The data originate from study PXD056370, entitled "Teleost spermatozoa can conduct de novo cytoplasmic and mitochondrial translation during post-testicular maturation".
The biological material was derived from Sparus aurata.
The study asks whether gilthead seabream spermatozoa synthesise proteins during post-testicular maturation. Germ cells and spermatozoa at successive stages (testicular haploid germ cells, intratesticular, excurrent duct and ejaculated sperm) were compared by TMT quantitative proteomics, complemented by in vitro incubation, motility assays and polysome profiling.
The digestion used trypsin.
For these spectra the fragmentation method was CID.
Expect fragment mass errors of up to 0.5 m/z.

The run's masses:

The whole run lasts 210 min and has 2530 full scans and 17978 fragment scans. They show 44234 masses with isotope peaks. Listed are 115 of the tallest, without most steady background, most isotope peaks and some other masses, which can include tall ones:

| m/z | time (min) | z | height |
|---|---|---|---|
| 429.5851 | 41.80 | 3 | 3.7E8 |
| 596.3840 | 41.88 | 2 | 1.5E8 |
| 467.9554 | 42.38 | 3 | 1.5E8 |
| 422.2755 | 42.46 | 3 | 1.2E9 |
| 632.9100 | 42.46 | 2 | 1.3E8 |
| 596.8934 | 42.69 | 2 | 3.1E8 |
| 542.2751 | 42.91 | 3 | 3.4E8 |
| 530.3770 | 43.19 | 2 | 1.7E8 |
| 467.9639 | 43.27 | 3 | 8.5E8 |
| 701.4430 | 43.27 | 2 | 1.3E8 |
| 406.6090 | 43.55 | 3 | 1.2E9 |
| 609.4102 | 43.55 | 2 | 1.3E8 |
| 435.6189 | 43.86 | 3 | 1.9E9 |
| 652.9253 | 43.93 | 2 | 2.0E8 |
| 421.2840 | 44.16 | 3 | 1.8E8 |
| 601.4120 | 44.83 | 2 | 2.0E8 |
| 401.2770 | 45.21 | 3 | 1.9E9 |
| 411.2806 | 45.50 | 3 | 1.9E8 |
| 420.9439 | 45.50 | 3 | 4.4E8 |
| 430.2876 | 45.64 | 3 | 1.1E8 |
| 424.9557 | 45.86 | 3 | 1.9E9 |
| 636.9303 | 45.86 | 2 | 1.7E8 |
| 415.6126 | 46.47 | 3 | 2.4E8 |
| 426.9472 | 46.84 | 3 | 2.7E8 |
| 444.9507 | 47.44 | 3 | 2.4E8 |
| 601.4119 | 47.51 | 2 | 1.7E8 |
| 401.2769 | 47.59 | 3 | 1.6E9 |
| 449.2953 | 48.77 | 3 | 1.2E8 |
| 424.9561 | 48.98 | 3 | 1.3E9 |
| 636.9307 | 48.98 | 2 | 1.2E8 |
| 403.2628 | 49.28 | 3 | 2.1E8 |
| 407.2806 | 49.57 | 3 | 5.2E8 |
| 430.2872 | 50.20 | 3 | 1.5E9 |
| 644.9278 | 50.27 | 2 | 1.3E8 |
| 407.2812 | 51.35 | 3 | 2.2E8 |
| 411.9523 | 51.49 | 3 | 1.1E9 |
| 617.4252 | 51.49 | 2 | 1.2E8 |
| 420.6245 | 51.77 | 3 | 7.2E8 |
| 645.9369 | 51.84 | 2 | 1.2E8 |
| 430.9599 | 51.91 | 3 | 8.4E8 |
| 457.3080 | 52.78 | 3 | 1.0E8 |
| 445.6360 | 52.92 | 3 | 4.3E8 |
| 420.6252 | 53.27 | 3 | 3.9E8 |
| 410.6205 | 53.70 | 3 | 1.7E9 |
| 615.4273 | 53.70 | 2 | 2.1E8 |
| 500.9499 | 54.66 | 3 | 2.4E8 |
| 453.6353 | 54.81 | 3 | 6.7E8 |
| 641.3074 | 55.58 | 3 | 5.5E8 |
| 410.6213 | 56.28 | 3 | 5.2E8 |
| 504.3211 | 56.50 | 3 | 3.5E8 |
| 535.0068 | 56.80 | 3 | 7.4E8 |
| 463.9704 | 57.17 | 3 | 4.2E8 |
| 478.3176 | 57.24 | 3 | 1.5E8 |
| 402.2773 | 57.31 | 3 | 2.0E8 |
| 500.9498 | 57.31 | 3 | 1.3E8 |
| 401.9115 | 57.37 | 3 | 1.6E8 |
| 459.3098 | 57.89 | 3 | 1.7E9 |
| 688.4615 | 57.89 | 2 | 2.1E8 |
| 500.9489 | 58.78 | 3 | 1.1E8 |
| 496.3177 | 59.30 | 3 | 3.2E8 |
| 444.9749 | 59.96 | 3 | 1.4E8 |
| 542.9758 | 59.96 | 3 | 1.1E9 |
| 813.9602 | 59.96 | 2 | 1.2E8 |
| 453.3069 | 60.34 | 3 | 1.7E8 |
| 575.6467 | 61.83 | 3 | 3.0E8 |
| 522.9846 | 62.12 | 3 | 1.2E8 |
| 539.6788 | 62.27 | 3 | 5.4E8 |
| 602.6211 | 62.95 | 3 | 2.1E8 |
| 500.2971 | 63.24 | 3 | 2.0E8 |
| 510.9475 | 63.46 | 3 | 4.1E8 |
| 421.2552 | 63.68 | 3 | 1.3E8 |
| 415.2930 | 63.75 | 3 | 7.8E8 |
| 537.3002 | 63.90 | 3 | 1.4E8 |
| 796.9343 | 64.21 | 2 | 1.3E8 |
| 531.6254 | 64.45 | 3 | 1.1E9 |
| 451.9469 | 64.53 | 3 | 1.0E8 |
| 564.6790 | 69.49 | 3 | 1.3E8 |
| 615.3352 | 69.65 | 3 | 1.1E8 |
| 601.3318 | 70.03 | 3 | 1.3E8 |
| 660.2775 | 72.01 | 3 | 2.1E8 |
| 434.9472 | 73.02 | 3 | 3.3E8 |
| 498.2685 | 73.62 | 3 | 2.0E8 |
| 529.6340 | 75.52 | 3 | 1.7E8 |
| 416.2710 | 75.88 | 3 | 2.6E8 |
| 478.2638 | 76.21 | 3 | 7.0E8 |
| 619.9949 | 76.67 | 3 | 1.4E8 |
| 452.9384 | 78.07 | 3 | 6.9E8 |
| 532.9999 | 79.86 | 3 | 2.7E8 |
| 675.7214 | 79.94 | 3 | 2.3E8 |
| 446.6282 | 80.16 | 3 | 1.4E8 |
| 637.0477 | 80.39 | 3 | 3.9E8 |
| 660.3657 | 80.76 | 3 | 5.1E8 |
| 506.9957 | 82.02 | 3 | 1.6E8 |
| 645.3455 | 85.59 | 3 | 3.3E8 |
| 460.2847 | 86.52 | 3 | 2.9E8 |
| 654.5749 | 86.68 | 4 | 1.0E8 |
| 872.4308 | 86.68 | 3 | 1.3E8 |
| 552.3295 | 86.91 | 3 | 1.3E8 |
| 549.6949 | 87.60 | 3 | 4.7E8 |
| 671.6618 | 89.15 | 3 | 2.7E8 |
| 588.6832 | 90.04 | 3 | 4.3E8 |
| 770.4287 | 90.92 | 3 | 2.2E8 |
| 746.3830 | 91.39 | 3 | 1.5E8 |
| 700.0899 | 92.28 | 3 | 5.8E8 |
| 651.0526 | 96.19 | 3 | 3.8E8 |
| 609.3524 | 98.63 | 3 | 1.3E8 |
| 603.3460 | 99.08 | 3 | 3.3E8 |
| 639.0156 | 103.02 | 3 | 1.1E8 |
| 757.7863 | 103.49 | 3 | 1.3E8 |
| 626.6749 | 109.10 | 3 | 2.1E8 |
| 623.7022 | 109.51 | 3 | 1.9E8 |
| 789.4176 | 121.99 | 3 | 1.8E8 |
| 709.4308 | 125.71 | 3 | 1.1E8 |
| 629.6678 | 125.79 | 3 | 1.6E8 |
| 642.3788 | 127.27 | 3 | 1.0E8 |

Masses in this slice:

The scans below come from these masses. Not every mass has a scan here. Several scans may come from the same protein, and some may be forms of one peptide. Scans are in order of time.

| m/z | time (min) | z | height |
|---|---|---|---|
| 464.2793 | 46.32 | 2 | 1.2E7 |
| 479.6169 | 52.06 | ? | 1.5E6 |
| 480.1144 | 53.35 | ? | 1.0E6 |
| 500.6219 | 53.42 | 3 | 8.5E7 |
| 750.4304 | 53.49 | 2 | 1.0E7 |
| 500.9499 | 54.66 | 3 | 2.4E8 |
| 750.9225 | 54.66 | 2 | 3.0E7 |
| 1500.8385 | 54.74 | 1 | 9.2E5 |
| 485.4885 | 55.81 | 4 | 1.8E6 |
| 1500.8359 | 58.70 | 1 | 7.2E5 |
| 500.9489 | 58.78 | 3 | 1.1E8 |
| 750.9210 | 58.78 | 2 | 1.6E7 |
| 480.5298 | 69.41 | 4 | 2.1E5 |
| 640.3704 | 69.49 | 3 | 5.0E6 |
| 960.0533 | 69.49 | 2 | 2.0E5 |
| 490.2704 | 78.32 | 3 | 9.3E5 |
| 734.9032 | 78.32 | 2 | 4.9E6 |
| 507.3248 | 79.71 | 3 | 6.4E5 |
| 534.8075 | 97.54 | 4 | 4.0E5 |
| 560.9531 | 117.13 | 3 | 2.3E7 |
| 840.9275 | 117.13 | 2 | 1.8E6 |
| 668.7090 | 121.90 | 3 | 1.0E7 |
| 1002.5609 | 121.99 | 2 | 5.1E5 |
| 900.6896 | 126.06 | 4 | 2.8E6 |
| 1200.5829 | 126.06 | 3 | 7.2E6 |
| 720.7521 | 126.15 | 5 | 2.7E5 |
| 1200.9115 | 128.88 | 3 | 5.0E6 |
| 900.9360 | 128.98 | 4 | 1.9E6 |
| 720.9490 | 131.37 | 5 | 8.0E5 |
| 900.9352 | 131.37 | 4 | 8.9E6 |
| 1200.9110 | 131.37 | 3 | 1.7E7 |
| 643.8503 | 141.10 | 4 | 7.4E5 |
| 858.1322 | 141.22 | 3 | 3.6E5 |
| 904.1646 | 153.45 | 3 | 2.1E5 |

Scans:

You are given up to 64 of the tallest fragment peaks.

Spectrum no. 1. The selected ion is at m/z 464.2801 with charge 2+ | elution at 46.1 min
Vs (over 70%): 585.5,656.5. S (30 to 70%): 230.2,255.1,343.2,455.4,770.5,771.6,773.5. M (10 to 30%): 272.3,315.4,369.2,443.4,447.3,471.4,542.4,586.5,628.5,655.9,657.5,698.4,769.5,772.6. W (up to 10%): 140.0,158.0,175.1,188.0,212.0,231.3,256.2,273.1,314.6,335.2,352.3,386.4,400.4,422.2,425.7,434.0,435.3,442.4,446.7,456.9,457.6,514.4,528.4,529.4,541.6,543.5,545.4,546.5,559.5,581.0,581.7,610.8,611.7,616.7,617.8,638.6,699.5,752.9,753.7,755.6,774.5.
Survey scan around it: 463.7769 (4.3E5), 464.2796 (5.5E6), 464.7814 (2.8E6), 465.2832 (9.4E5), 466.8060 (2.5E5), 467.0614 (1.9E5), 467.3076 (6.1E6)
Likeliest peptide: [TMT6plex]-IGAANPR (prob. 0.90)
From: Carbonic anhydrase (cahz, A0A671VMP8)
Assignments: y1 = 175.1, y2 = 272.3, a1 = 315.4, b1 = 343.2, y3-NH3 = 369.2, y3 = 386.4, b2 = 400.4, a3 = 443.4, prec-H2O++ = 455.4, b3 = 471.4, a4 = 514.4, y5 = 528.4, y5 isotope = 529.4, b4 = 542.4, b4 isotope = 543.5, y6 = 585.5, y6 isotope = 586.5, a5 = 628.5, b5-H2O = 638.6, b5 = 656.5, b5 isotope = 657.5, b6 = 753.7

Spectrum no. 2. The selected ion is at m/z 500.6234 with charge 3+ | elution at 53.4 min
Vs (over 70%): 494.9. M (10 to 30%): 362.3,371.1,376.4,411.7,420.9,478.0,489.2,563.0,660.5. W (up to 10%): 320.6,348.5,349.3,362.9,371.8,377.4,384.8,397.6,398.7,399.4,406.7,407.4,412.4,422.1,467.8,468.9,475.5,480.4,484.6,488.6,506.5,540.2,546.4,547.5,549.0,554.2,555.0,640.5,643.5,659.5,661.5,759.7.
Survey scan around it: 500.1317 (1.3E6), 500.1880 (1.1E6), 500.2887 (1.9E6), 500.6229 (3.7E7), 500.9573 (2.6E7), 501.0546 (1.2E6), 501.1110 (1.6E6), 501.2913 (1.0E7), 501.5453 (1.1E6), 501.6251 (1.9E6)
Likeliest peptide: [TMT6plex]-GSEHTVNGIK[TMT6plex] (prob. 0.99)
From: Carbonic anhydrase (cahz, A0A671VMP8)
Assignments: b5-H2O++ = 362.3, b5++ = 371.1, y1 = 376.4, y1 isotope = 377.4, b6++ = 420.9, b7++ = 478.0, prec-H2O+++ = 494.9, b8++ = 506.5, y3 = 546.4, y3 isotope = 547.5, b9++ = 563.0, b4 = 640.5, y4 = 660.5, y4 isotope = 661.5, y5 = 759.7

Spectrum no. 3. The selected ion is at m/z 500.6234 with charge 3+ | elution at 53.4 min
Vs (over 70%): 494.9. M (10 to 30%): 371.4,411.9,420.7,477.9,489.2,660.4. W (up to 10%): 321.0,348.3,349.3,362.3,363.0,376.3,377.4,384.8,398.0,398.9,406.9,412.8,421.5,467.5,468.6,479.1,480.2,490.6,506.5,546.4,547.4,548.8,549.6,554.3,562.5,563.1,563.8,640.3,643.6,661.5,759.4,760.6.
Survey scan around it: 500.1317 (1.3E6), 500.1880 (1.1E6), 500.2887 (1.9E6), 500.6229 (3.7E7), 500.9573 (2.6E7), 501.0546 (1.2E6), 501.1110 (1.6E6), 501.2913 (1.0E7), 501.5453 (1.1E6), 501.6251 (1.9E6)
The same precursor as scan 2 and at about the same time. Shared peaks include that scan's b5++, b6++, b7++, b8++, y1, y3, y4 and y5.
Likeliest peptide: [TMT6plex]-GSEHTVNGIK[TMT6plex] (prob. 0.99)
From: Carbonic anhydrase (cahz, A0A671VMP8)
Assignments: b5-H2O++ = 362.3, b5++ = 371.4, y1 = 376.3, y1 isotope = 377.4, b6-H2O++ = 411.9, b6++ = 420.7, b7++ = 477.9, y2 = 489.2, prec-H2O+++ = 494.9, b8++ = 506.5, y3 = 546.4, y3 isotope = 547.4, b4 = 640.3, y4 = 660.4, y4 isotope = 661.5, y5 = 759.4, y5 isotope = 760.6

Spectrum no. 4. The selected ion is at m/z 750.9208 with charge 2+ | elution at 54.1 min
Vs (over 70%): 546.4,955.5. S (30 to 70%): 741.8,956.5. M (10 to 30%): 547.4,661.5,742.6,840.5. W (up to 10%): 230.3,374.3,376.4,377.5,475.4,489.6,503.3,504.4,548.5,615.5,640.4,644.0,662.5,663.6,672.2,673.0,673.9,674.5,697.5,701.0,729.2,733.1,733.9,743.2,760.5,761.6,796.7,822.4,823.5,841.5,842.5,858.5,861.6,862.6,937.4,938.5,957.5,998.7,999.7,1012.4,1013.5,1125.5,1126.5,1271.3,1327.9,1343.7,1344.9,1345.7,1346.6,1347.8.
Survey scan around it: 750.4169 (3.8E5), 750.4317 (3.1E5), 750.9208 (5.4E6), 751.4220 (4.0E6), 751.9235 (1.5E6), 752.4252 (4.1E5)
Compared with scan 2, the neutral mass is about 0.98 Da heavier. Recurring here: scan 2's b4, y1 and y3.
Likeliest peptide: [TMT6plex]-GSEHTVN[Deamidated]GIK[TMT6plex] (prob. 0.99)
From: Carbonic anhydrase (cahz, A0A671VMP8)
Assignments: b2 = 374.3, y1 = 376.4, y1 isotope = 377.5, b3 = 503.3, b3 isotope = 504.4, y3 = 546.4, y3 isotope = 547.4, b4 = 640.4, y4 = 661.5, y4 isotope = 662.5, prec-H2O++ = 741.8, b6-H2O = 822.4, b6-H2O isotope = 823.5, b6 = 840.5, b6 isotope = 841.5, y6 = 861.6, y6 isotope = 862.6, b7-H2O = 937.4, b7 = 955.5, b7 isotope = 956.5, y7 = 998.7, y7 isotope = 999.7, b8 = 1012.4, b8 isotope = 1013.5

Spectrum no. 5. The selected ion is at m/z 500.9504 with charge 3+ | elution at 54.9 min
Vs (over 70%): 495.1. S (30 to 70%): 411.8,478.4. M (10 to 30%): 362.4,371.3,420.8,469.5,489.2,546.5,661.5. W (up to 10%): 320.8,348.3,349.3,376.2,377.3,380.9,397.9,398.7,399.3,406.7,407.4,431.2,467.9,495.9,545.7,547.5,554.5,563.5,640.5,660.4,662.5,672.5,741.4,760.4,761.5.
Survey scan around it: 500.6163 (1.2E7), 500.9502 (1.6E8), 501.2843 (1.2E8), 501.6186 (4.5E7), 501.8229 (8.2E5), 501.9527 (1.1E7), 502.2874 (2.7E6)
The same neutral mass as scan 4, in a different charge state. Recurring here: scan 4's b4, y1, y3 and y4.
Likeliest peptide: [TMT6plex]-GSEHTVN[Deamidated]GIK[TMT6plex] (prob. 0.98)
From: Carbonic anhydrase (cahz, A0A671VMP8)
Assignments: b4++ = 320.8, b5-H2O++ = 362.4, b5++ = 371.3, y1 = 376.2, y1 isotope = 377.3, b6-H2O++ = 411.8, b6++ = 420.8, b7-H2O++ = 469.5, b7++ = 478.4, y2 = 489.2, prec-H2O+++ = 495.1, y3 = 546.5, y3 isotope = 547.5, b9-H2O++ = 554.5, b9++ = 563.5, b4 = 640.5, y4 = 661.5, y4 isotope = 662.5, b5 = 741.4, y5 = 760.4, y5 isotope = 761.5

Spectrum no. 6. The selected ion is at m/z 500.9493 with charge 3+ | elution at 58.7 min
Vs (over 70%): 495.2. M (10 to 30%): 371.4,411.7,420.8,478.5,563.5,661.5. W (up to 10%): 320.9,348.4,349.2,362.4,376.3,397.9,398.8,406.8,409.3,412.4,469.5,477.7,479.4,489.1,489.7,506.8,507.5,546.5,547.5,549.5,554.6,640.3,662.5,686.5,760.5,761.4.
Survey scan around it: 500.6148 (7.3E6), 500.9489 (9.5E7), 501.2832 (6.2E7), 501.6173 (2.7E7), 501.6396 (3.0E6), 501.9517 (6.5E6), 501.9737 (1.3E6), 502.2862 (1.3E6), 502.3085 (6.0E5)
Same neutral mass as scan 4, in a different charge state, but 5 min later. The peaks in common include that scan's b4, y1, y3 and y4.
Likeliest peptide: [TMT6plex]-GSEHTVN[Deamidated]GIK[TMT6plex] (prob. 0.98)
From: Carbonic anhydrase (cahz, A0A671VMP8)
Assignments: b4++ = 320.9, b5-H2O++ = 362.4, b5++ = 371.4, y1 = 376.3, b6-H2O++ = 411.7, b6++ = 420.8, b7++ = 478.5, prec-H2O+++ = 495.2, b8++ = 506.8, y3 = 546.5, y3 isotope = 547.5, b9++ = 563.5, b4 = 640.3, y4 = 661.5, y4 isotope = 662.5, y5 = 760.5, y5 isotope = 761.4

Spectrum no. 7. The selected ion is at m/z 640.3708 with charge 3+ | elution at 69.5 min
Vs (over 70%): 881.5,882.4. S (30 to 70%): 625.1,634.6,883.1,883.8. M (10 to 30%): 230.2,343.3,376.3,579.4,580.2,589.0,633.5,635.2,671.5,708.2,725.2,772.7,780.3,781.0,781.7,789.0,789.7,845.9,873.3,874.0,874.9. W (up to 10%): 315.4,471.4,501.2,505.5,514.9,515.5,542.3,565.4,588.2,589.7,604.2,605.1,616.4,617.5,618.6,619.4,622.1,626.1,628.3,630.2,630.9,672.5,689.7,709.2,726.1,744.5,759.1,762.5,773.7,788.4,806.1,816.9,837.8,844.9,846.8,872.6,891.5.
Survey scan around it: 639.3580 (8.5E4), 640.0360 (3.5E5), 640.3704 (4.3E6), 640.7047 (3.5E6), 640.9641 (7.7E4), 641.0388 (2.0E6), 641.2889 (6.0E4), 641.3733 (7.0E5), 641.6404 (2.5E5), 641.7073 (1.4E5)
Likeliest peptide: [TMT6plex]-LQAEK[TMT6plex]EEQEK[TMT6plex] (prob. 0.99)
From: Dynein axonemal intermediate chain 7 (DNAI7, A0A671YF91)
Assignments: a1 = 315.4, b1 = 343.3, y1 = 376.3, b2 = 471.4, y2 = 505.5, b5++ = 514.9, b3 = 542.3, b6++ = 579.4, y6++ = 625.1, y3 = 633.5, prec-H2O+++ = 634.6, b4 = 671.5, b4 isotope = 672.5, y7++ = 689.7, b8++ = 708.2, y8++ = 725.2, y4-H2O = 744.5, y4 = 762.5, b9++ = 772.7, y9++ = 789.0, y5 = 891.5

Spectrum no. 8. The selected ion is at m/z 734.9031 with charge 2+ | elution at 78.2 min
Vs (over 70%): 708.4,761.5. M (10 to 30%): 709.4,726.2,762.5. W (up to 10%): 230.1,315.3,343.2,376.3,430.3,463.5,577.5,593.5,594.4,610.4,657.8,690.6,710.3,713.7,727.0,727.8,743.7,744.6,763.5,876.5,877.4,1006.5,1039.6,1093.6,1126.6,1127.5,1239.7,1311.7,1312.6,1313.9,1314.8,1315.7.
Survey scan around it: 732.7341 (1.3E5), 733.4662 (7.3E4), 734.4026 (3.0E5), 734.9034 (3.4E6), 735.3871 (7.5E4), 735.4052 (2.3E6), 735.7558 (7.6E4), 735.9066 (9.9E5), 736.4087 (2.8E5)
Likeliest peptide: [TMT6plex]-LSYDPSNSK[TMT6plex] (prob. 0.99)
From: Carbonic anhydrase (cahz, A0A671VMP8)
Assignments: a1 = 315.3, b1 = 343.2, y1 = 376.3, b2 = 430.3, y2 = 463.5, y3 = 577.5, b3 = 593.5, b3 isotope = 594.4, b4 = 708.4, b4 isotope = 709.4, prec-H2O++ = 726.2, y5 = 761.5, y5 isotope = 762.5, y6 = 876.5, y6 isotope = 877.4, b7 = 1006.5, y7 = 1039.6, b8 = 1093.6, y8 = 1126.6, y8 isotope = 1127.5

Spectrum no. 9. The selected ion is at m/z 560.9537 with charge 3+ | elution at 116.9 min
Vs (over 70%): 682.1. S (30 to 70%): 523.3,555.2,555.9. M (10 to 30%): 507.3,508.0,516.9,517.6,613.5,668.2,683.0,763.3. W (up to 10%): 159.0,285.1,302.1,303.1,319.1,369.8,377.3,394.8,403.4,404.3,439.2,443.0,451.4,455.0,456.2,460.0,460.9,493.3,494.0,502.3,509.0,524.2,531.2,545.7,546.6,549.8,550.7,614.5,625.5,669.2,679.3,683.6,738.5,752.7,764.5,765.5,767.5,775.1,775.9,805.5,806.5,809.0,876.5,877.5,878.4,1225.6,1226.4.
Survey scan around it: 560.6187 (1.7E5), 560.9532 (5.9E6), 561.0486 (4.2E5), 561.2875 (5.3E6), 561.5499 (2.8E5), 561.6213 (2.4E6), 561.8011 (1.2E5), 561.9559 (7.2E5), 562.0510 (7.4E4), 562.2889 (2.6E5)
Likeliest peptide: [TMT6plex]-FPC[Carbamidomethyl]ELHLVHWN (prob. 0.99)
From: Carbonic anhydrase (cahz, A0A671VMP8)
Assignments: immonium W = 159.0, y2-NH3 = 302.1, y2 = 319.1, y3 = 456.2, y7++ = 460.0, b6++ = 507.3, b10+++ = 516.9, y4 = 555.2, b8++ = 613.5, y5 = 668.2, y5 isotope = 669.2, b9++ = 682.1, b4 = 763.3, b4 isotope = 764.5, b10++ = 775.1, y6 = 805.5, y6 isotope = 806.5, b5 = 876.5, b5 isotope = 877.5, b8 = 1225.6

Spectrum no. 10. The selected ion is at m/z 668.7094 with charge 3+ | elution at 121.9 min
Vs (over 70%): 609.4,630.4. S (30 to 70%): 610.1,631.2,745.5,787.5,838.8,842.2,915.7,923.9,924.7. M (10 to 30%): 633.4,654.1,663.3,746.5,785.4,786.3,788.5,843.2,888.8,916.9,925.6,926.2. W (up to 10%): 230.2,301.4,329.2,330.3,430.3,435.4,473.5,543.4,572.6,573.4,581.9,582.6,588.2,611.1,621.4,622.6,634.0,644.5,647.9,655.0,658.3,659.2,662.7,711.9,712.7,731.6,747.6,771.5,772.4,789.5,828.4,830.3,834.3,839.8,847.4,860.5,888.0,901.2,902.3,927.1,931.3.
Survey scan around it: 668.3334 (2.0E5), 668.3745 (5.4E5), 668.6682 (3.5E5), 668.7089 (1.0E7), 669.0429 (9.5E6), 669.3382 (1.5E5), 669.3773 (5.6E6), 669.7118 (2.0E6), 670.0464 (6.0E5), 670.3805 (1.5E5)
Likeliest peptide: [TMT6plex]-VTLEDK[TMT6plex]DYFLFR (prob. 0.99)
From: 10 kDa heat shock protein, mitochondrial (HSPE1, A0A671YDF9)
Assignments: a1 = 301.4, b1 = 329.2, b2 = 430.3, b3 = 543.4, y7++ = 609.4, b7++ = 630.4, b8++ = 711.9, y9++ = 731.6, y5 = 745.5, y5 isotope = 746.5, b9++ = 785.4, b5 = 787.5, b5 isotope = 788.5, y11++ = 838.8, b10++ = 842.2, y6 = 860.5, b11++ = 915.7

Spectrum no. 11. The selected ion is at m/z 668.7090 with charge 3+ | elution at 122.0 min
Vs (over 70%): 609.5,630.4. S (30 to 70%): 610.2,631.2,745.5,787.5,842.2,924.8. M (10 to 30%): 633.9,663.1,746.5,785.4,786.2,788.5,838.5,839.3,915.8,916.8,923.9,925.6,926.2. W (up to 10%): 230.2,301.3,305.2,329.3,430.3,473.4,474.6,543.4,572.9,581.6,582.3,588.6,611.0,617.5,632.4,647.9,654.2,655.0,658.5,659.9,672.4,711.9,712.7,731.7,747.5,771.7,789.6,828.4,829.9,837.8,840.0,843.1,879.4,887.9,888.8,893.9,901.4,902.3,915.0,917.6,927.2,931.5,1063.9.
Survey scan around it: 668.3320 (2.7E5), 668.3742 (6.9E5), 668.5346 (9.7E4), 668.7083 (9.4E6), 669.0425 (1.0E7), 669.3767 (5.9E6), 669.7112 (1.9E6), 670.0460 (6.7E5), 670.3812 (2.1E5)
Same precursor as scan 10 and at about the same time. Shared peaks include scan 10's b8++, b9++, b10++, b11++, y5, y7++, y9++ and y11++.
Likeliest peptide: [TMT6plex]-VTLEDK[TMT6plex]DYFLFR (prob. 0.99)
From: 10 kDa heat shock protein, mitochondrial (HSPE1, A0A671YDF9)
Assignments: a1 = 301.3, y2-NH3 = 305.2, b1 = 329.3, b2 = 430.3, b3 = 543.4, b6++ = 572.9, y4 = 582.3, y7++ = 609.5, b7++ = 630.4, prec-H2O+++ = 663.1, b8++ = 711.9, y9++ = 731.7, y5 = 745.5, y5 isotope = 746.5, b9++ = 785.4, b5 = 787.5, b5 isotope = 788.5, y11++ = 838.5, b10++ = 842.2, b11++ = 915.8

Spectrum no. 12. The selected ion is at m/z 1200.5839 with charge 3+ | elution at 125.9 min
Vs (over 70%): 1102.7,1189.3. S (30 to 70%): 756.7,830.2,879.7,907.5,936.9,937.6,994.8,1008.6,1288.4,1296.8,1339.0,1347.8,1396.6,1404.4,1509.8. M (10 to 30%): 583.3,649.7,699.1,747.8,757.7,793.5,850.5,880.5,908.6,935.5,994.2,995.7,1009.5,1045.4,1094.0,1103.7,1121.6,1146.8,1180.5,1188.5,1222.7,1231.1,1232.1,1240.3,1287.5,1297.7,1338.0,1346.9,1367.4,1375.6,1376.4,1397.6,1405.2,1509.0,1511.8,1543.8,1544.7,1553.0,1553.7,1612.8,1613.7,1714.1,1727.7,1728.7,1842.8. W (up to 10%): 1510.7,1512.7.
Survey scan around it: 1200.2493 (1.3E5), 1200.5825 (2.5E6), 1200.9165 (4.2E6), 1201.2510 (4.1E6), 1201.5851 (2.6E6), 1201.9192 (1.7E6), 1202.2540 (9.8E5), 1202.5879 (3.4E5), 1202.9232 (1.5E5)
Likeliest peptide: [TMT6plex]-GILNNGHSFQVDFVDDTDSSTLTGGPISGTYR (prob. 0.99)
From: Carbonic anhydrase (cahz, A0A671VMP8)
Assignments: y5 = 583.3, b10++ = 649.7, b11++ or y14++ = 699.1, b12++ or y15++ = 756.7, y7 = 793.5, b13++ = 830.2, y8 = 850.5, b14++ = 879.7, y9 = 907.5, y9 isotope = 908.6, b7 = 935.5, b15++ = 936.9, b16++ = 994.8, y10 = 1008.6, y10 isotope = 1009.5, b17++ or y20++ = 1045.4, y21++ or b18++ = 1102.7, y11 = 1121.6, b20++ = 1189.3, y12 = 1222.7, b21-H2O++ = 1231.1, b21++ = 1240.3, b22++ = 1296.8, b24++ = 1375.6, y14 or b11 = 1396.6, b25++ = 1404.4, y15 or b12 = 1511.8, b28++ = 1553.0, y16 = 1612.8, y16 isotope = 1613.7, y17 = 1727.7, y17 isotope = 1728.7, y18 = 1842.8

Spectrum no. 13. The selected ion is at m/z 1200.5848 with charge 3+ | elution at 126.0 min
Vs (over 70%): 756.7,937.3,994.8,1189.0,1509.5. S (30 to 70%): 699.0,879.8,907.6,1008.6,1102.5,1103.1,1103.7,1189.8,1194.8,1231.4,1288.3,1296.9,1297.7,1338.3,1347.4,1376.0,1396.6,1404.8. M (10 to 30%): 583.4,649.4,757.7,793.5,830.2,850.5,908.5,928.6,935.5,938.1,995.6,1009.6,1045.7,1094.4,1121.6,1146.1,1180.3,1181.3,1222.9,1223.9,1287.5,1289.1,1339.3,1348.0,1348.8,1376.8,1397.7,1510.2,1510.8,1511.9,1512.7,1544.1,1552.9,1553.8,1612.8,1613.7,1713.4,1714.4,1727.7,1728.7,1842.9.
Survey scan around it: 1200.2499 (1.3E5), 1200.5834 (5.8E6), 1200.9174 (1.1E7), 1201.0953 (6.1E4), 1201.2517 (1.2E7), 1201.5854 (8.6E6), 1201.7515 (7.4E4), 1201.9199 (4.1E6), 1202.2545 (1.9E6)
The same precursor as scan 12 and at about the same time. Shared peaks include scan 12's y8, y9, y10, y11, y12, y16, y17 and y18.
Likeliest peptide: [TMT6plex]-GILNNGHSFQVDFVDDTDSSTLTGGPISGTYR (prob. 0.99)
From: Carbonic anhydrase (cahz, A0A671VMP8)
Assignments: y5 = 583.4, b10++ = 649.4, b11++ or y14++ = 699.0, b12++ or y15++ = 756.7, y7 = 793.5, b13++ = 830.2, y8 = 850.5, b14++ = 879.8, y9 = 907.6, y9 isotope = 908.5, b7 = 935.5, b15++ = 937.3, b16++ = 994.8, y10 = 1008.6, y10 isotope = 1009.6, y21++ or b18++ = 1102.5, y11 = 1121.6, b19++ = 1146.1, prec-H2O+++ = 1194.8, y12 = 1222.9, b22++ = 1296.9, b23-H2O++ = 1338.3, b23++ = 1347.4, b24++ = 1376.0, y14 = 1396.6, y14 isotope = 1397.7, b27++ = 1509.5, y29++ or b28-H2O++ = 1544.1, b28++ = 1552.9, y16 = 1612.8, y16 isotope = 1613.7, b31++ = 1713.4, y17 = 1727.7, y17 isotope = 1728.7, y18 = 1842.9

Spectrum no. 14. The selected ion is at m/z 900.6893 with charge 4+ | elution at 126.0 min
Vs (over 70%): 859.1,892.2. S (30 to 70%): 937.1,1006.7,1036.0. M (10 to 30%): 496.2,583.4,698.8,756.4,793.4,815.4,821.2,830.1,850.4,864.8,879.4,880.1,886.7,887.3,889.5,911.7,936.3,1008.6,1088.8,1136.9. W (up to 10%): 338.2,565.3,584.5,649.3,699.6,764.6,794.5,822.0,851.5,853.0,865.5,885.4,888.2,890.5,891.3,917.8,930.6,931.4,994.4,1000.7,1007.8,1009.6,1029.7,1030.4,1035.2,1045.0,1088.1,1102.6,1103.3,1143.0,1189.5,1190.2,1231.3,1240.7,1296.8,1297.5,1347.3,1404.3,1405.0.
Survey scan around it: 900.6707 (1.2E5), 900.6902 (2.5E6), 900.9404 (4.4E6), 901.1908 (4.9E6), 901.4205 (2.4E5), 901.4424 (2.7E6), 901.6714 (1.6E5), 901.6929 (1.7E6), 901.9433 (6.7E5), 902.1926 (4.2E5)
Same neutral mass as scan 12, in a different charge state and at about the same time. The peaks in common include that scan's b16++, b20++, b22++, b25++, y5, y7, y8 and y10.
Likeliest peptide: [TMT6plex]-GILNNGHSFQVDFVDDTDSSTLTGGPISGTYR (prob. 0.99)
From: Carbonic anhydrase (cahz, A0A671VMP8)
Assignments: y2 = 338.2, y4 = 496.2, y5-H2O = 565.3, y5 = 583.4, y5 isotope = 584.5, b10++ = 649.3, b11++ or y14++ = 698.8, b12++ or y15++ = 756.4, y7 = 793.4, y7 isotope = 794.5, b13++ = 830.1, y8 = 850.4, y8 isotope = 851.5, y17++ = 864.8, b14++ = 879.4, y9-H2O = 889.5, b15++ = 937.1, b16++ = 994.4, y10 = 1008.6, y10 isotope = 1009.6, b17-H2O++ or y20-H2O++ = 1036.0, b20++ = 1189.5, b22++ = 1296.8, b23++ = 1347.3, b25++ = 1404.3

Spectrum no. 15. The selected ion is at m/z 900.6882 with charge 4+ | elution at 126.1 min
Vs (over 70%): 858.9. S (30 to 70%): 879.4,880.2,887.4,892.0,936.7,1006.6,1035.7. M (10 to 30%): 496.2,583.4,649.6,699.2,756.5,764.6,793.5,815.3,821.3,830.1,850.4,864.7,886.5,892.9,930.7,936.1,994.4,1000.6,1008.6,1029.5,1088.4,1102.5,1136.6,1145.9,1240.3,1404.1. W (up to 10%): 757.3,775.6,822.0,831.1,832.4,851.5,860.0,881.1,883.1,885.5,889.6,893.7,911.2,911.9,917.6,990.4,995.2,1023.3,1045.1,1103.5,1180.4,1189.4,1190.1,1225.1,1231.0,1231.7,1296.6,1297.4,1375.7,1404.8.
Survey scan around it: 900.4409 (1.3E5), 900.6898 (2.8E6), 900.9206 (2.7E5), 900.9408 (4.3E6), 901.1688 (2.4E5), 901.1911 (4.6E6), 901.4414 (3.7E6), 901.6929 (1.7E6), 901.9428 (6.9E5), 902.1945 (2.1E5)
The same precursor as scan 14 and at about the same time. The peaks in common include scan 14's b22++, b25++, y4, y5, y7, y8, y10 and y17++.
Likeliest peptide: [TMT6plex]-GILNNGHSFQVDFVDDTDSSTLTGGPISGTYR (prob. 0.99)
From: Carbonic anhydrase (cahz, A0A671VMP8)
Assignments: y4 = 496.2, y5 = 583.4, b10++ = 649.6, b11++ or y14++ = 699.2, b12++ or y15++ = 756.5, y7-H2O = 775.6, y7 = 793.5, b13++ = 830.1, y8 = 850.4, y8 isotope = 851.5, y17++ = 864.7, b14++ = 879.4, y9-H2O = 889.6, b7-H2O = 917.6, b16++ = 994.4, y10 = 1008.6, y21++ or b18++ = 1102.5, b21++ = 1240.3, b22++ = 1296.6, b24++ = 1375.7, b25++ = 1404.1

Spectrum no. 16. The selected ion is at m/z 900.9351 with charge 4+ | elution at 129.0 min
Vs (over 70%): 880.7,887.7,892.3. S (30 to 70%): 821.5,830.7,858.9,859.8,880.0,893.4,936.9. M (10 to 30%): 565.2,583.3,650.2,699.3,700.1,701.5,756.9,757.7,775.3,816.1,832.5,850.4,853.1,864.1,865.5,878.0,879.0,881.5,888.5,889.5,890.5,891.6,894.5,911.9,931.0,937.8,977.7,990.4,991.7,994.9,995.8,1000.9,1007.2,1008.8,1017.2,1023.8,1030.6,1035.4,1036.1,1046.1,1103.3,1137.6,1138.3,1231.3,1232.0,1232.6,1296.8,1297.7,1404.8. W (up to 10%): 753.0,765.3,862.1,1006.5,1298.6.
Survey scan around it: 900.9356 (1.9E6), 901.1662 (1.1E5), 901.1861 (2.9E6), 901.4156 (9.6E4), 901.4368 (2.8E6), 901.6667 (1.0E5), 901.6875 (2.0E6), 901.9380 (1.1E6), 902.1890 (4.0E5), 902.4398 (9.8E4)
Against scan 13, the neutral mass is about 0.98 Da heavier. Recurring here: that scan's b13++, b14++, b16++, y5 and y8.
Likeliest peptide: [TMT6plex]-GILNN[Deamidated]GHSFQVDFVDDTDSSTLTGGPISGTYR (prob. 0.80) or [TMT6plex]-GILN[Deamidated]NGHSFQVDFVDDTDSSTLTGGPISGTYR (prob. 0.15)
These differ only in where the modification sits.
From: Carbonic anhydrase (cahz, A0A671VMP8)
Assignments, taking the likeliest candidate: y5 = 583.3, b13++ = 830.7, y8 = 850.4, b14++ = 880.0, b16++ = 994.9, b8-NH3 = 1006.5, b18++ = 1103.3, b25++ = 1404.8

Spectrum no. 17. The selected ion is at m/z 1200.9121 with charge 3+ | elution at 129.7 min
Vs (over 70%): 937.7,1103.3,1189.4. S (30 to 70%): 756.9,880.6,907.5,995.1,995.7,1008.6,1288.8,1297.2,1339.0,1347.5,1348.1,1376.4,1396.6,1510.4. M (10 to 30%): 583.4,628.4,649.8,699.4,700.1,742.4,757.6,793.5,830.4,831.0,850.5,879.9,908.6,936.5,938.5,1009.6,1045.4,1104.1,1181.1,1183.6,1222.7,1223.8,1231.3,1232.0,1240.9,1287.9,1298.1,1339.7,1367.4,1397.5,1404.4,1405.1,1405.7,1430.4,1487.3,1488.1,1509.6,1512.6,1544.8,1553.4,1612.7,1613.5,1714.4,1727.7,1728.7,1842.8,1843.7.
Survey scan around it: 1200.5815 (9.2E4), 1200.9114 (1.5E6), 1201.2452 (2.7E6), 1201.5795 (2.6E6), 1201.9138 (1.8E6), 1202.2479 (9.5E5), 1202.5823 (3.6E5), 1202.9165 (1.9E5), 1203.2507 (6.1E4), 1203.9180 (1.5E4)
Compared with scan 13, this peptide measures about 0.98 Da heavier. Recurring here: scan 13's y8, y9, y10, y12, y14, y16, y17 and y18.
Likeliest peptide: [TMT6plex]-GILN[Deamidated]NGHSFQVDFVDDTDSSTLTGGPISGTYR (prob. 0.60) or [TMT6plex]-GILNN[Deamidated]GHSFQVDFVDDTDSSTLTGGPISGTYR (prob. 0.35)
These differ only in where the modification sits.
From: Carbonic anhydrase (cahz, A0A671VMP8)
Assignments, taking the likeliest candidate: y5 = 583.4, b4 = 628.4, b10++ = 649.8, b5 = 742.4, b12++ = 756.9, y7 = 793.5, b13++ = 830.4, y8 = 850.5, b14++ = 879.9, y9 = 907.5, y9 isotope = 908.6, b7 = 936.5, b15++ = 937.7, b16++ = 995.1, y10 = 1008.6, y10 isotope = 1009.6, b17++ or y20++ = 1045.4, b18++ = 1103.3, b20-H2O++ = 1181.1, y12 = 1222.7, y12 isotope = 1223.8, b21++ = 1240.9, b22++ = 1297.2, b23++ = 1347.5, b24-H2O++ = 1367.4, b24++ = 1376.4, y14 = 1396.6, y14 isotope = 1397.5, b25++ = 1405.1, y27++ = 1430.4, y28++ = 1487.3, b27++ = 1509.6, b12 = 1512.6, b28++ = 1553.4, y16 = 1612.7, y16 isotope = 1613.5, y17 = 1727.7, y17 isotope = 1728.7, y18 = 1842.8, y18 isotope = 1843.7

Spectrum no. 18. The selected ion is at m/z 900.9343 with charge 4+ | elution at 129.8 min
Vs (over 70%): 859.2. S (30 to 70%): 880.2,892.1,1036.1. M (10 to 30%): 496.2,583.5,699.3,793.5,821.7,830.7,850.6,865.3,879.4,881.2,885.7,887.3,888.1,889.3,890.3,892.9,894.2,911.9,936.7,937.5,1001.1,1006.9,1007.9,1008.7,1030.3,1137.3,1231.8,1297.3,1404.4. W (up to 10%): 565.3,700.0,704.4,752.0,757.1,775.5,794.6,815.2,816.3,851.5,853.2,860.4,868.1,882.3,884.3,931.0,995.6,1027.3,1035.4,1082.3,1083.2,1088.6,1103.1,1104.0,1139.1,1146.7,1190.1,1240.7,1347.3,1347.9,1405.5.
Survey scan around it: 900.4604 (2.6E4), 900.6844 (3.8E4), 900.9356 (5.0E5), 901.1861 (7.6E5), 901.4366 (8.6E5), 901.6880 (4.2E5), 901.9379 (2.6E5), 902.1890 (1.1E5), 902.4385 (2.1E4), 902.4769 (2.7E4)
Against scan 13, this peptide measures about 0.98 Da heavier. The peaks in common include that scan's b14++, b22++, b23++, y5, y7 and y8.
Likeliest peptide: [TMT6plex]-GILNN[Deamidated]GHSFQVDFVDDTDSSTLTGGPISGTYR (prob. 0.80) or [TMT6plex]-GILN[Deamidated]NGHSFQVDFVDDTDSSTLTGGPISGTYR (prob. 0.15)
These differ only in where the modification sits.
From: Carbonic anhydrase (cahz, A0A671VMP8)
Assignments, taking the likeliest candidate: y4 = 496.2, y5-H2O = 565.3, y5 = 583.5, y7-H2O = 775.5, y7 = 793.5, y7 isotope = 794.6, b13++ = 830.7, y8 = 850.6, y8 isotope = 851.5, b14++ = 880.2, b7 = 936.7, b7 isotope = 937.5, b19++ = 1146.7, b20++ = 1190.1, b21-H2O++ = 1231.8, b21++ = 1240.7, b22++ = 1297.3, b23++ = 1347.9

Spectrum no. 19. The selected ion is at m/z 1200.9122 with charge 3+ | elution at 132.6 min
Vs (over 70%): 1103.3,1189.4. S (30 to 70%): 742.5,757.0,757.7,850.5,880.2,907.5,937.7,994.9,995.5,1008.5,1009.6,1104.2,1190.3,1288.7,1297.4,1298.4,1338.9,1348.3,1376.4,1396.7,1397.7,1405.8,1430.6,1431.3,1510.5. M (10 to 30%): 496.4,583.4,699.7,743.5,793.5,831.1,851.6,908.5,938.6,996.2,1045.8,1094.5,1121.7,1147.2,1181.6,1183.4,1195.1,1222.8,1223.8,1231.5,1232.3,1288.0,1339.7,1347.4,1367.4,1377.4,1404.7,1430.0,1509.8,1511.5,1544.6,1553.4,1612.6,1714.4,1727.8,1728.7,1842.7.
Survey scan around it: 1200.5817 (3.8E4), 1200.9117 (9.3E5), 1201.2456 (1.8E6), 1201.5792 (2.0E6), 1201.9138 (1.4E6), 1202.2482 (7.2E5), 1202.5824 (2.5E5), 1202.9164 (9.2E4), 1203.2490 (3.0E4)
Against scan 13, the neutral mass is about 0.98 Da heavier. Recurring here: that scan's y9, y10, y11, y12, y14, y16, y17 and y18.
Likeliest peptide: [TMT6plex]-GILNN[Deamidated]GHSFQVDFVDDTDSSTLTGGPISGTYR (prob. 0.90) or [TMT6plex]-GILN[Deamidated]NGHSFQVDFVDDTDSSTLTGGPISGTYR (prob. 0.05)
These differ only in where the modification sits.
From: Carbonic anhydrase (cahz, A0A671VMP8)
Assignments, taking the likeliest candidate: y4 = 496.4, y5 = 583.4, b11++ = 699.7, b5 = 742.5, b5 isotope = 743.5, b12++ = 757.0, y7 = 793.5, y8 = 850.5, y8 isotope = 851.6, b14++ = 880.2, y9 = 907.5, y9 isotope = 908.5, b15++ = 937.7, b16++ = 994.9, y10 = 1008.5, y10 isotope = 1009.6, b17++ = 1045.8, b18++ = 1103.3, y11 = 1121.7, prec-H2O+++ = 1195.1, y12 = 1222.8, y12 isotope = 1223.8, b21-H2O++ = 1231.5, b22-H2O++ = 1288.0, b22++ = 1297.4, b23-H2O++ = 1338.9, b23++ = 1347.4, b24-H2O++ = 1367.4, b24++ = 1376.4, y14 = 1396.7, b25++ = 1404.7, y27++ = 1430.6, b27++ = 1509.8, y29++ or b28-H2O++ = 1544.6, b28++ = 1553.4, y16 = 1612.6, y17 = 1727.8, y17 isotope = 1728.7, y18 = 1842.7

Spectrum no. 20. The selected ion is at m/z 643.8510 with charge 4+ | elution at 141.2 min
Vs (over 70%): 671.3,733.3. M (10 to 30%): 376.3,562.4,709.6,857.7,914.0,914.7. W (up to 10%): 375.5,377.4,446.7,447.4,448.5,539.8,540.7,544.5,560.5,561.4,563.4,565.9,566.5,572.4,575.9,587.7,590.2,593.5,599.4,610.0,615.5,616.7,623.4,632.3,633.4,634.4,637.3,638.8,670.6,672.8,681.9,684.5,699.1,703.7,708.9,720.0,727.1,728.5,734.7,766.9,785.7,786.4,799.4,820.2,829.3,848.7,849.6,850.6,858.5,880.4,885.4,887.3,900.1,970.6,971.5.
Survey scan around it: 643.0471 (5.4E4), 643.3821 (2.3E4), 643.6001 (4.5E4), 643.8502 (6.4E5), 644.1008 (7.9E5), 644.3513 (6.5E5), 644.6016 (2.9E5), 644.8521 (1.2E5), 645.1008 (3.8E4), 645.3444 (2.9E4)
Likeliest peptide: [TMT6plex]-IVEIDTHIGC[Carbamidomethyl]AMSGLIADAK[TMT6plex] (prob. 0.99)
From: Proteasome subunit alpha type (PSMA5, A0A2R2YUM3)
Assignments: y1 = 376.3, y1 isotope = 377.4, y2 = 447.4, y2 isotope = 448.5, y3 = 562.4, y3 isotope = 563.4, y4-H2O = 615.5, y4 = 633.4, y4 isotope = 634.4, b11++ = 720.0, b12++ = 785.7, b14++ = 857.7, b15++ = 914.0

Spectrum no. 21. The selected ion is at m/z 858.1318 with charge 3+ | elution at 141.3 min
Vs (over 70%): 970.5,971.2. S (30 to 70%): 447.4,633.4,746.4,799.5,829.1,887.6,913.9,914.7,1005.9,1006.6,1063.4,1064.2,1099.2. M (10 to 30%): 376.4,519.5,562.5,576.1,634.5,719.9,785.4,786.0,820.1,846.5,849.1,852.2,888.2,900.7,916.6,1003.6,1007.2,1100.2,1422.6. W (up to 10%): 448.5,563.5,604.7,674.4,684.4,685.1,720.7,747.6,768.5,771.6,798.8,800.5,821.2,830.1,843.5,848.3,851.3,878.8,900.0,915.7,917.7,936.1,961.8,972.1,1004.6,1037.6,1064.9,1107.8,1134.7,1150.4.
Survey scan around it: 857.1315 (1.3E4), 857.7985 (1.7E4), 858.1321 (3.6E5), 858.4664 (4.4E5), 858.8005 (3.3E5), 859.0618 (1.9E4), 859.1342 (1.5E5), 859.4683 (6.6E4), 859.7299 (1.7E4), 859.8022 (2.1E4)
Same neutral mass as scan 20, at another charge and at about the same time. Recurring here: scan 20's b11++, b12++, b15++, y1, y2, y3 and y4.
Likeliest peptide: [TMT6plex]-IVEIDTHIGC[Carbamidomethyl]AMSGLIADAK[TMT6plex] (prob. 0.99)
From: Proteasome subunit alpha type (PSMA5, A0A2R2YUM3)
Assignments: y1 = 376.4, y2 = 447.4, y2 isotope = 448.5, b7++ = 519.5, y3 = 562.5, y3 isotope = 563.5, b8++ = 576.1, b9++ = 604.7, y4 = 633.4, y4 isotope = 634.5, y11-H2O++ = 674.4, b11++ = 719.9, y5 = 746.4, y5 isotope = 747.6, y13++ = 768.5, a5 = 771.6, b12++ = 785.4, b5 = 799.5, b5 isotope = 800.5, b13-H2O++ = 820.1, b13++ = 829.1, prec-H2O+++ = 852.2, y15++ = 887.6, b6 = 900.7, b15++ = 913.9, y7 = 916.6, y7 isotope = 917.7, y16-H2O++ = 936.1, b16++ = 970.5, y8 = 1003.6, y8 isotope = 1004.6, b17++ = 1005.9, b7 = 1037.6, b18++ = 1063.4, b19++ = 1099.2, y9 = 1134.7, y12 = 1422.6

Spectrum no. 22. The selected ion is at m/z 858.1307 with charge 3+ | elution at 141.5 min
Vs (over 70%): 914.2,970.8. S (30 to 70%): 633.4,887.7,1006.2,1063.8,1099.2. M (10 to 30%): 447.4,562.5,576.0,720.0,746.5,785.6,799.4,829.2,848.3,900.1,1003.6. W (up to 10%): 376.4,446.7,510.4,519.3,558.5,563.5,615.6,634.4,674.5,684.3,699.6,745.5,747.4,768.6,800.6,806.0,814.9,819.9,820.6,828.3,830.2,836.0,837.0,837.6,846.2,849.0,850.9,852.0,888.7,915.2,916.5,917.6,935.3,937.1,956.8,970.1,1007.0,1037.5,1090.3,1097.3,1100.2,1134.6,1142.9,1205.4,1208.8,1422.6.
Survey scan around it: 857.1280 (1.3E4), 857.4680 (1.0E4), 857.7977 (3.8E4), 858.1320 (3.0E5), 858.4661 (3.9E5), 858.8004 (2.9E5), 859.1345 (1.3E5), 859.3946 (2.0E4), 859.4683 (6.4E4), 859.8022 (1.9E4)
Same precursor as scan 21 and at about the same time. The peaks in common include scan 21's y4, y5, y7, y8, y9, y12, y13++ and y15++.
Likeliest peptide: [TMT6plex]-IVEIDTHIGC[Carbamidomethyl]AMSGLIADAK[TMT6plex] (prob. 0.99)
From: Proteasome subunit alpha type (PSMA5, A0A2R2YUM3)
Assignments: y1 = 376.4, y2 = 447.4, b7++ = 519.3, y3 = 562.5, y3 isotope = 563.5, b8++ = 576.0, y4 = 633.4, y4 isotope = 634.4, b11++ = 720.0, y5 = 746.5, y5 isotope = 747.4, y13++ = 768.6, b12++ = 785.6, b5 = 799.4, b13-H2O++ = 819.9, b13++ = 829.2, y14++ = 837.0, y15++ = 887.7, b15++ = 914.2, y7 = 916.5, y7 isotope = 917.6, b16++ = 970.8, y8 = 1003.6, b17++ = 1006.2, b7 = 1037.5, b18++ = 1063.8, b19++ = 1099.2, y9 = 1134.6, y12 = 1422.6

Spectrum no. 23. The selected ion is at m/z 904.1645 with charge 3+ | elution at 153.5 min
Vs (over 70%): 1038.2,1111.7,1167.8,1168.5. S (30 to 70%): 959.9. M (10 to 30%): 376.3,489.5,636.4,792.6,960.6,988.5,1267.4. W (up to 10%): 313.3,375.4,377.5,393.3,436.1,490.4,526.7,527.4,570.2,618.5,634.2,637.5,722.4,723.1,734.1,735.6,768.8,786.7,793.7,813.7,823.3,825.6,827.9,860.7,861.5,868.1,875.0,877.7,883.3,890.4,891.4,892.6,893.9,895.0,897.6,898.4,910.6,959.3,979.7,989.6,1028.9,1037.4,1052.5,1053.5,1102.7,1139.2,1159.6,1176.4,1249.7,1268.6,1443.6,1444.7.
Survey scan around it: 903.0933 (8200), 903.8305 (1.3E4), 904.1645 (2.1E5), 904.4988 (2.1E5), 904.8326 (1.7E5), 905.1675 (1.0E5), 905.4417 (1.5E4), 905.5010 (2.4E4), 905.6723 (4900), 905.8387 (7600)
Likeliest peptide: [TMT6plex]-YPSFGEAASQPDGLAVVGVFLK[TMT6plex] (prob. 0.99)
From: Carbonic anhydrase (cahz, A0A671VMP8)
Assignments: y1 = 376.3, y1 isotope = 377.5, b1 = 393.3, y2 = 489.5, y3 = 636.4, y3 isotope = 637.5, y12++ = 722.4, y4 = 735.6, b13++ = 768.8, y5 = 792.6, y5 isotope = 793.7, b14++ = 825.6, y6 = 891.4, y6 isotope = 892.6, b6 or b16++ = 910.6, b17++ = 959.9, b18-H2O++ = 979.7, b18++ = 988.5, b19++ = 1038.2, b8 = 1052.5, b21++ = 1167.8, b10 = 1267.4

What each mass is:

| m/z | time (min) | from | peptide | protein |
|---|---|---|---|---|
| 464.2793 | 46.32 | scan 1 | [TMT6plex]-IGAANPR | cahz |
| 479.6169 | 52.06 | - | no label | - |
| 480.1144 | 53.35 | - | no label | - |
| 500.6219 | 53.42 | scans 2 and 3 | [TMT6plex]-GSEHTVNGIK[TMT6plex] | cahz |
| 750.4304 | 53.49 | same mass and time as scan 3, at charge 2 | [TMT6plex]-GSEHTVNGIK[TMT6plex] | cahz |
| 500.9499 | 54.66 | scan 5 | [TMT6plex]-GSEHTVN[Deamidated]GIK[TMT6plex] | cahz |
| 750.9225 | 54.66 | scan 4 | [TMT6plex]-GSEHTVN[Deamidated]GIK[TMT6plex] | cahz |
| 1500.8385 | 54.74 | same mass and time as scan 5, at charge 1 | [TMT6plex]-GSEHTVN[Deamidated]GIK[TMT6plex] | cahz |
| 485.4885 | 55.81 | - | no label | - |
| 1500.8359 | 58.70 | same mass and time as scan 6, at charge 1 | [TMT6plex]-GSEHTVN[Deamidated]GIK[TMT6plex] | cahz |
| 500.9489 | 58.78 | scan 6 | [TMT6plex]-GSEHTVN[Deamidated]GIK[TMT6plex] | cahz |
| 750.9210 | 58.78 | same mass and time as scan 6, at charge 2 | [TMT6plex]-GSEHTVN[Deamidated]GIK[TMT6plex] | cahz |
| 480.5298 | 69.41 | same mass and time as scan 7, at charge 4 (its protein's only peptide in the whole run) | [TMT6plex]-LQAEK[TMT6plex]EEQEK[TMT6plex] | DNAI7 (rests on one peptide) |
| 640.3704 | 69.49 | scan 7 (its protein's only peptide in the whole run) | [TMT6plex]-LQAEK[TMT6plex]EEQEK[TMT6plex] | DNAI7 (rests on one peptide) |
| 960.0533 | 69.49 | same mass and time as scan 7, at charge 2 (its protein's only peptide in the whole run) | [TMT6plex]-LQAEK[TMT6plex]EEQEK[TMT6plex] | DNAI7 (rests on one peptide) |
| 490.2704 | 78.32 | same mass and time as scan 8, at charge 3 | [TMT6plex]-LSYDPSNSK[TMT6plex] | cahz |
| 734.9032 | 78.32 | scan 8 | [TMT6plex]-LSYDPSNSK[TMT6plex] | cahz |
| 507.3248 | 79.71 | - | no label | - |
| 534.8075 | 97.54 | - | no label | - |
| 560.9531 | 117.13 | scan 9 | [TMT6plex]-FPC[Carbamidomethyl]ELHLVHWN | cahz |
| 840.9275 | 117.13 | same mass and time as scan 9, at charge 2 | [TMT6plex]-FPC[Carbamidomethyl]ELHLVHWN | cahz |
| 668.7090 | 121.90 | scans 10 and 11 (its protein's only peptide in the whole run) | [TMT6plex]-VTLEDK[TMT6plex]DYFLFR | HSPE1 (rests on one peptide) |
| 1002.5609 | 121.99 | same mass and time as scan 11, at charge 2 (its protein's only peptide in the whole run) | [TMT6plex]-VTLEDK[TMT6plex]DYFLFR | HSPE1 (rests on one peptide) |
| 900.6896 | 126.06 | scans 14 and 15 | [TMT6plex]-GILNNGHSFQVDFVDDTDSSTLTGGPISGTYR | cahz |
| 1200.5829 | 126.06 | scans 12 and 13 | [TMT6plex]-GILNNGHSFQVDFVDDTDSSTLTGGPISGTYR | cahz |
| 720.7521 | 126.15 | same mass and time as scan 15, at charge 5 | [TMT6plex]-GILNNGHSFQVDFVDDTDSSTLTGGPISGTYR | cahz |
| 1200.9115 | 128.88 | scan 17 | [TMT6plex]-GILN[Deamidated]NGHSFQVDFVDDTDSSTLTGGPISGTYR (site uncertain) | cahz |
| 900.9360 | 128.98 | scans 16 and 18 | [TMT6plex]-GILNN[Deamidated]GHSFQVDFVDDTDSSTLTGGPISGTYR (site uncertain) | cahz |
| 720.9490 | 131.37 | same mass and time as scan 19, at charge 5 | [TMT6plex]-GILNN[Deamidated]GHSFQVDFVDDTDSSTLTGGPISGTYR (site uncertain) | cahz |
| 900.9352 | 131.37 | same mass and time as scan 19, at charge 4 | [TMT6plex]-GILNN[Deamidated]GHSFQVDFVDDTDSSTLTGGPISGTYR (site uncertain) | cahz |
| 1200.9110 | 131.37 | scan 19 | [TMT6plex]-GILNN[Deamidated]GHSFQVDFVDDTDSSTLTGGPISGTYR (site uncertain) | cahz |
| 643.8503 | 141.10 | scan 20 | [TMT6plex]-IVEIDTHIGC[Carbamidomethyl]AMSGLIADAK[TMT6plex] | PSMA5 |
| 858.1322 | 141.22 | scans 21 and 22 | [TMT6plex]-IVEIDTHIGC[Carbamidomethyl]AMSGLIADAK[TMT6plex] | PSMA5 |
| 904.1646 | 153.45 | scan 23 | [TMT6plex]-YPSFGEAASQPDGLAVVGVFLK[TMT6plex] | cahz |

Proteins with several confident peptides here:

- Scans 1, 2, 3, 4, 5, 6, 8, 9, 12, 13, 14, 15, 16, 17, 18, 19 and 23: 6 peptides of Carbonic anhydrase (cahz, A0A671VMP8). These scans cover residues 49-89, 104-124 and 127-155 of its 273 residues.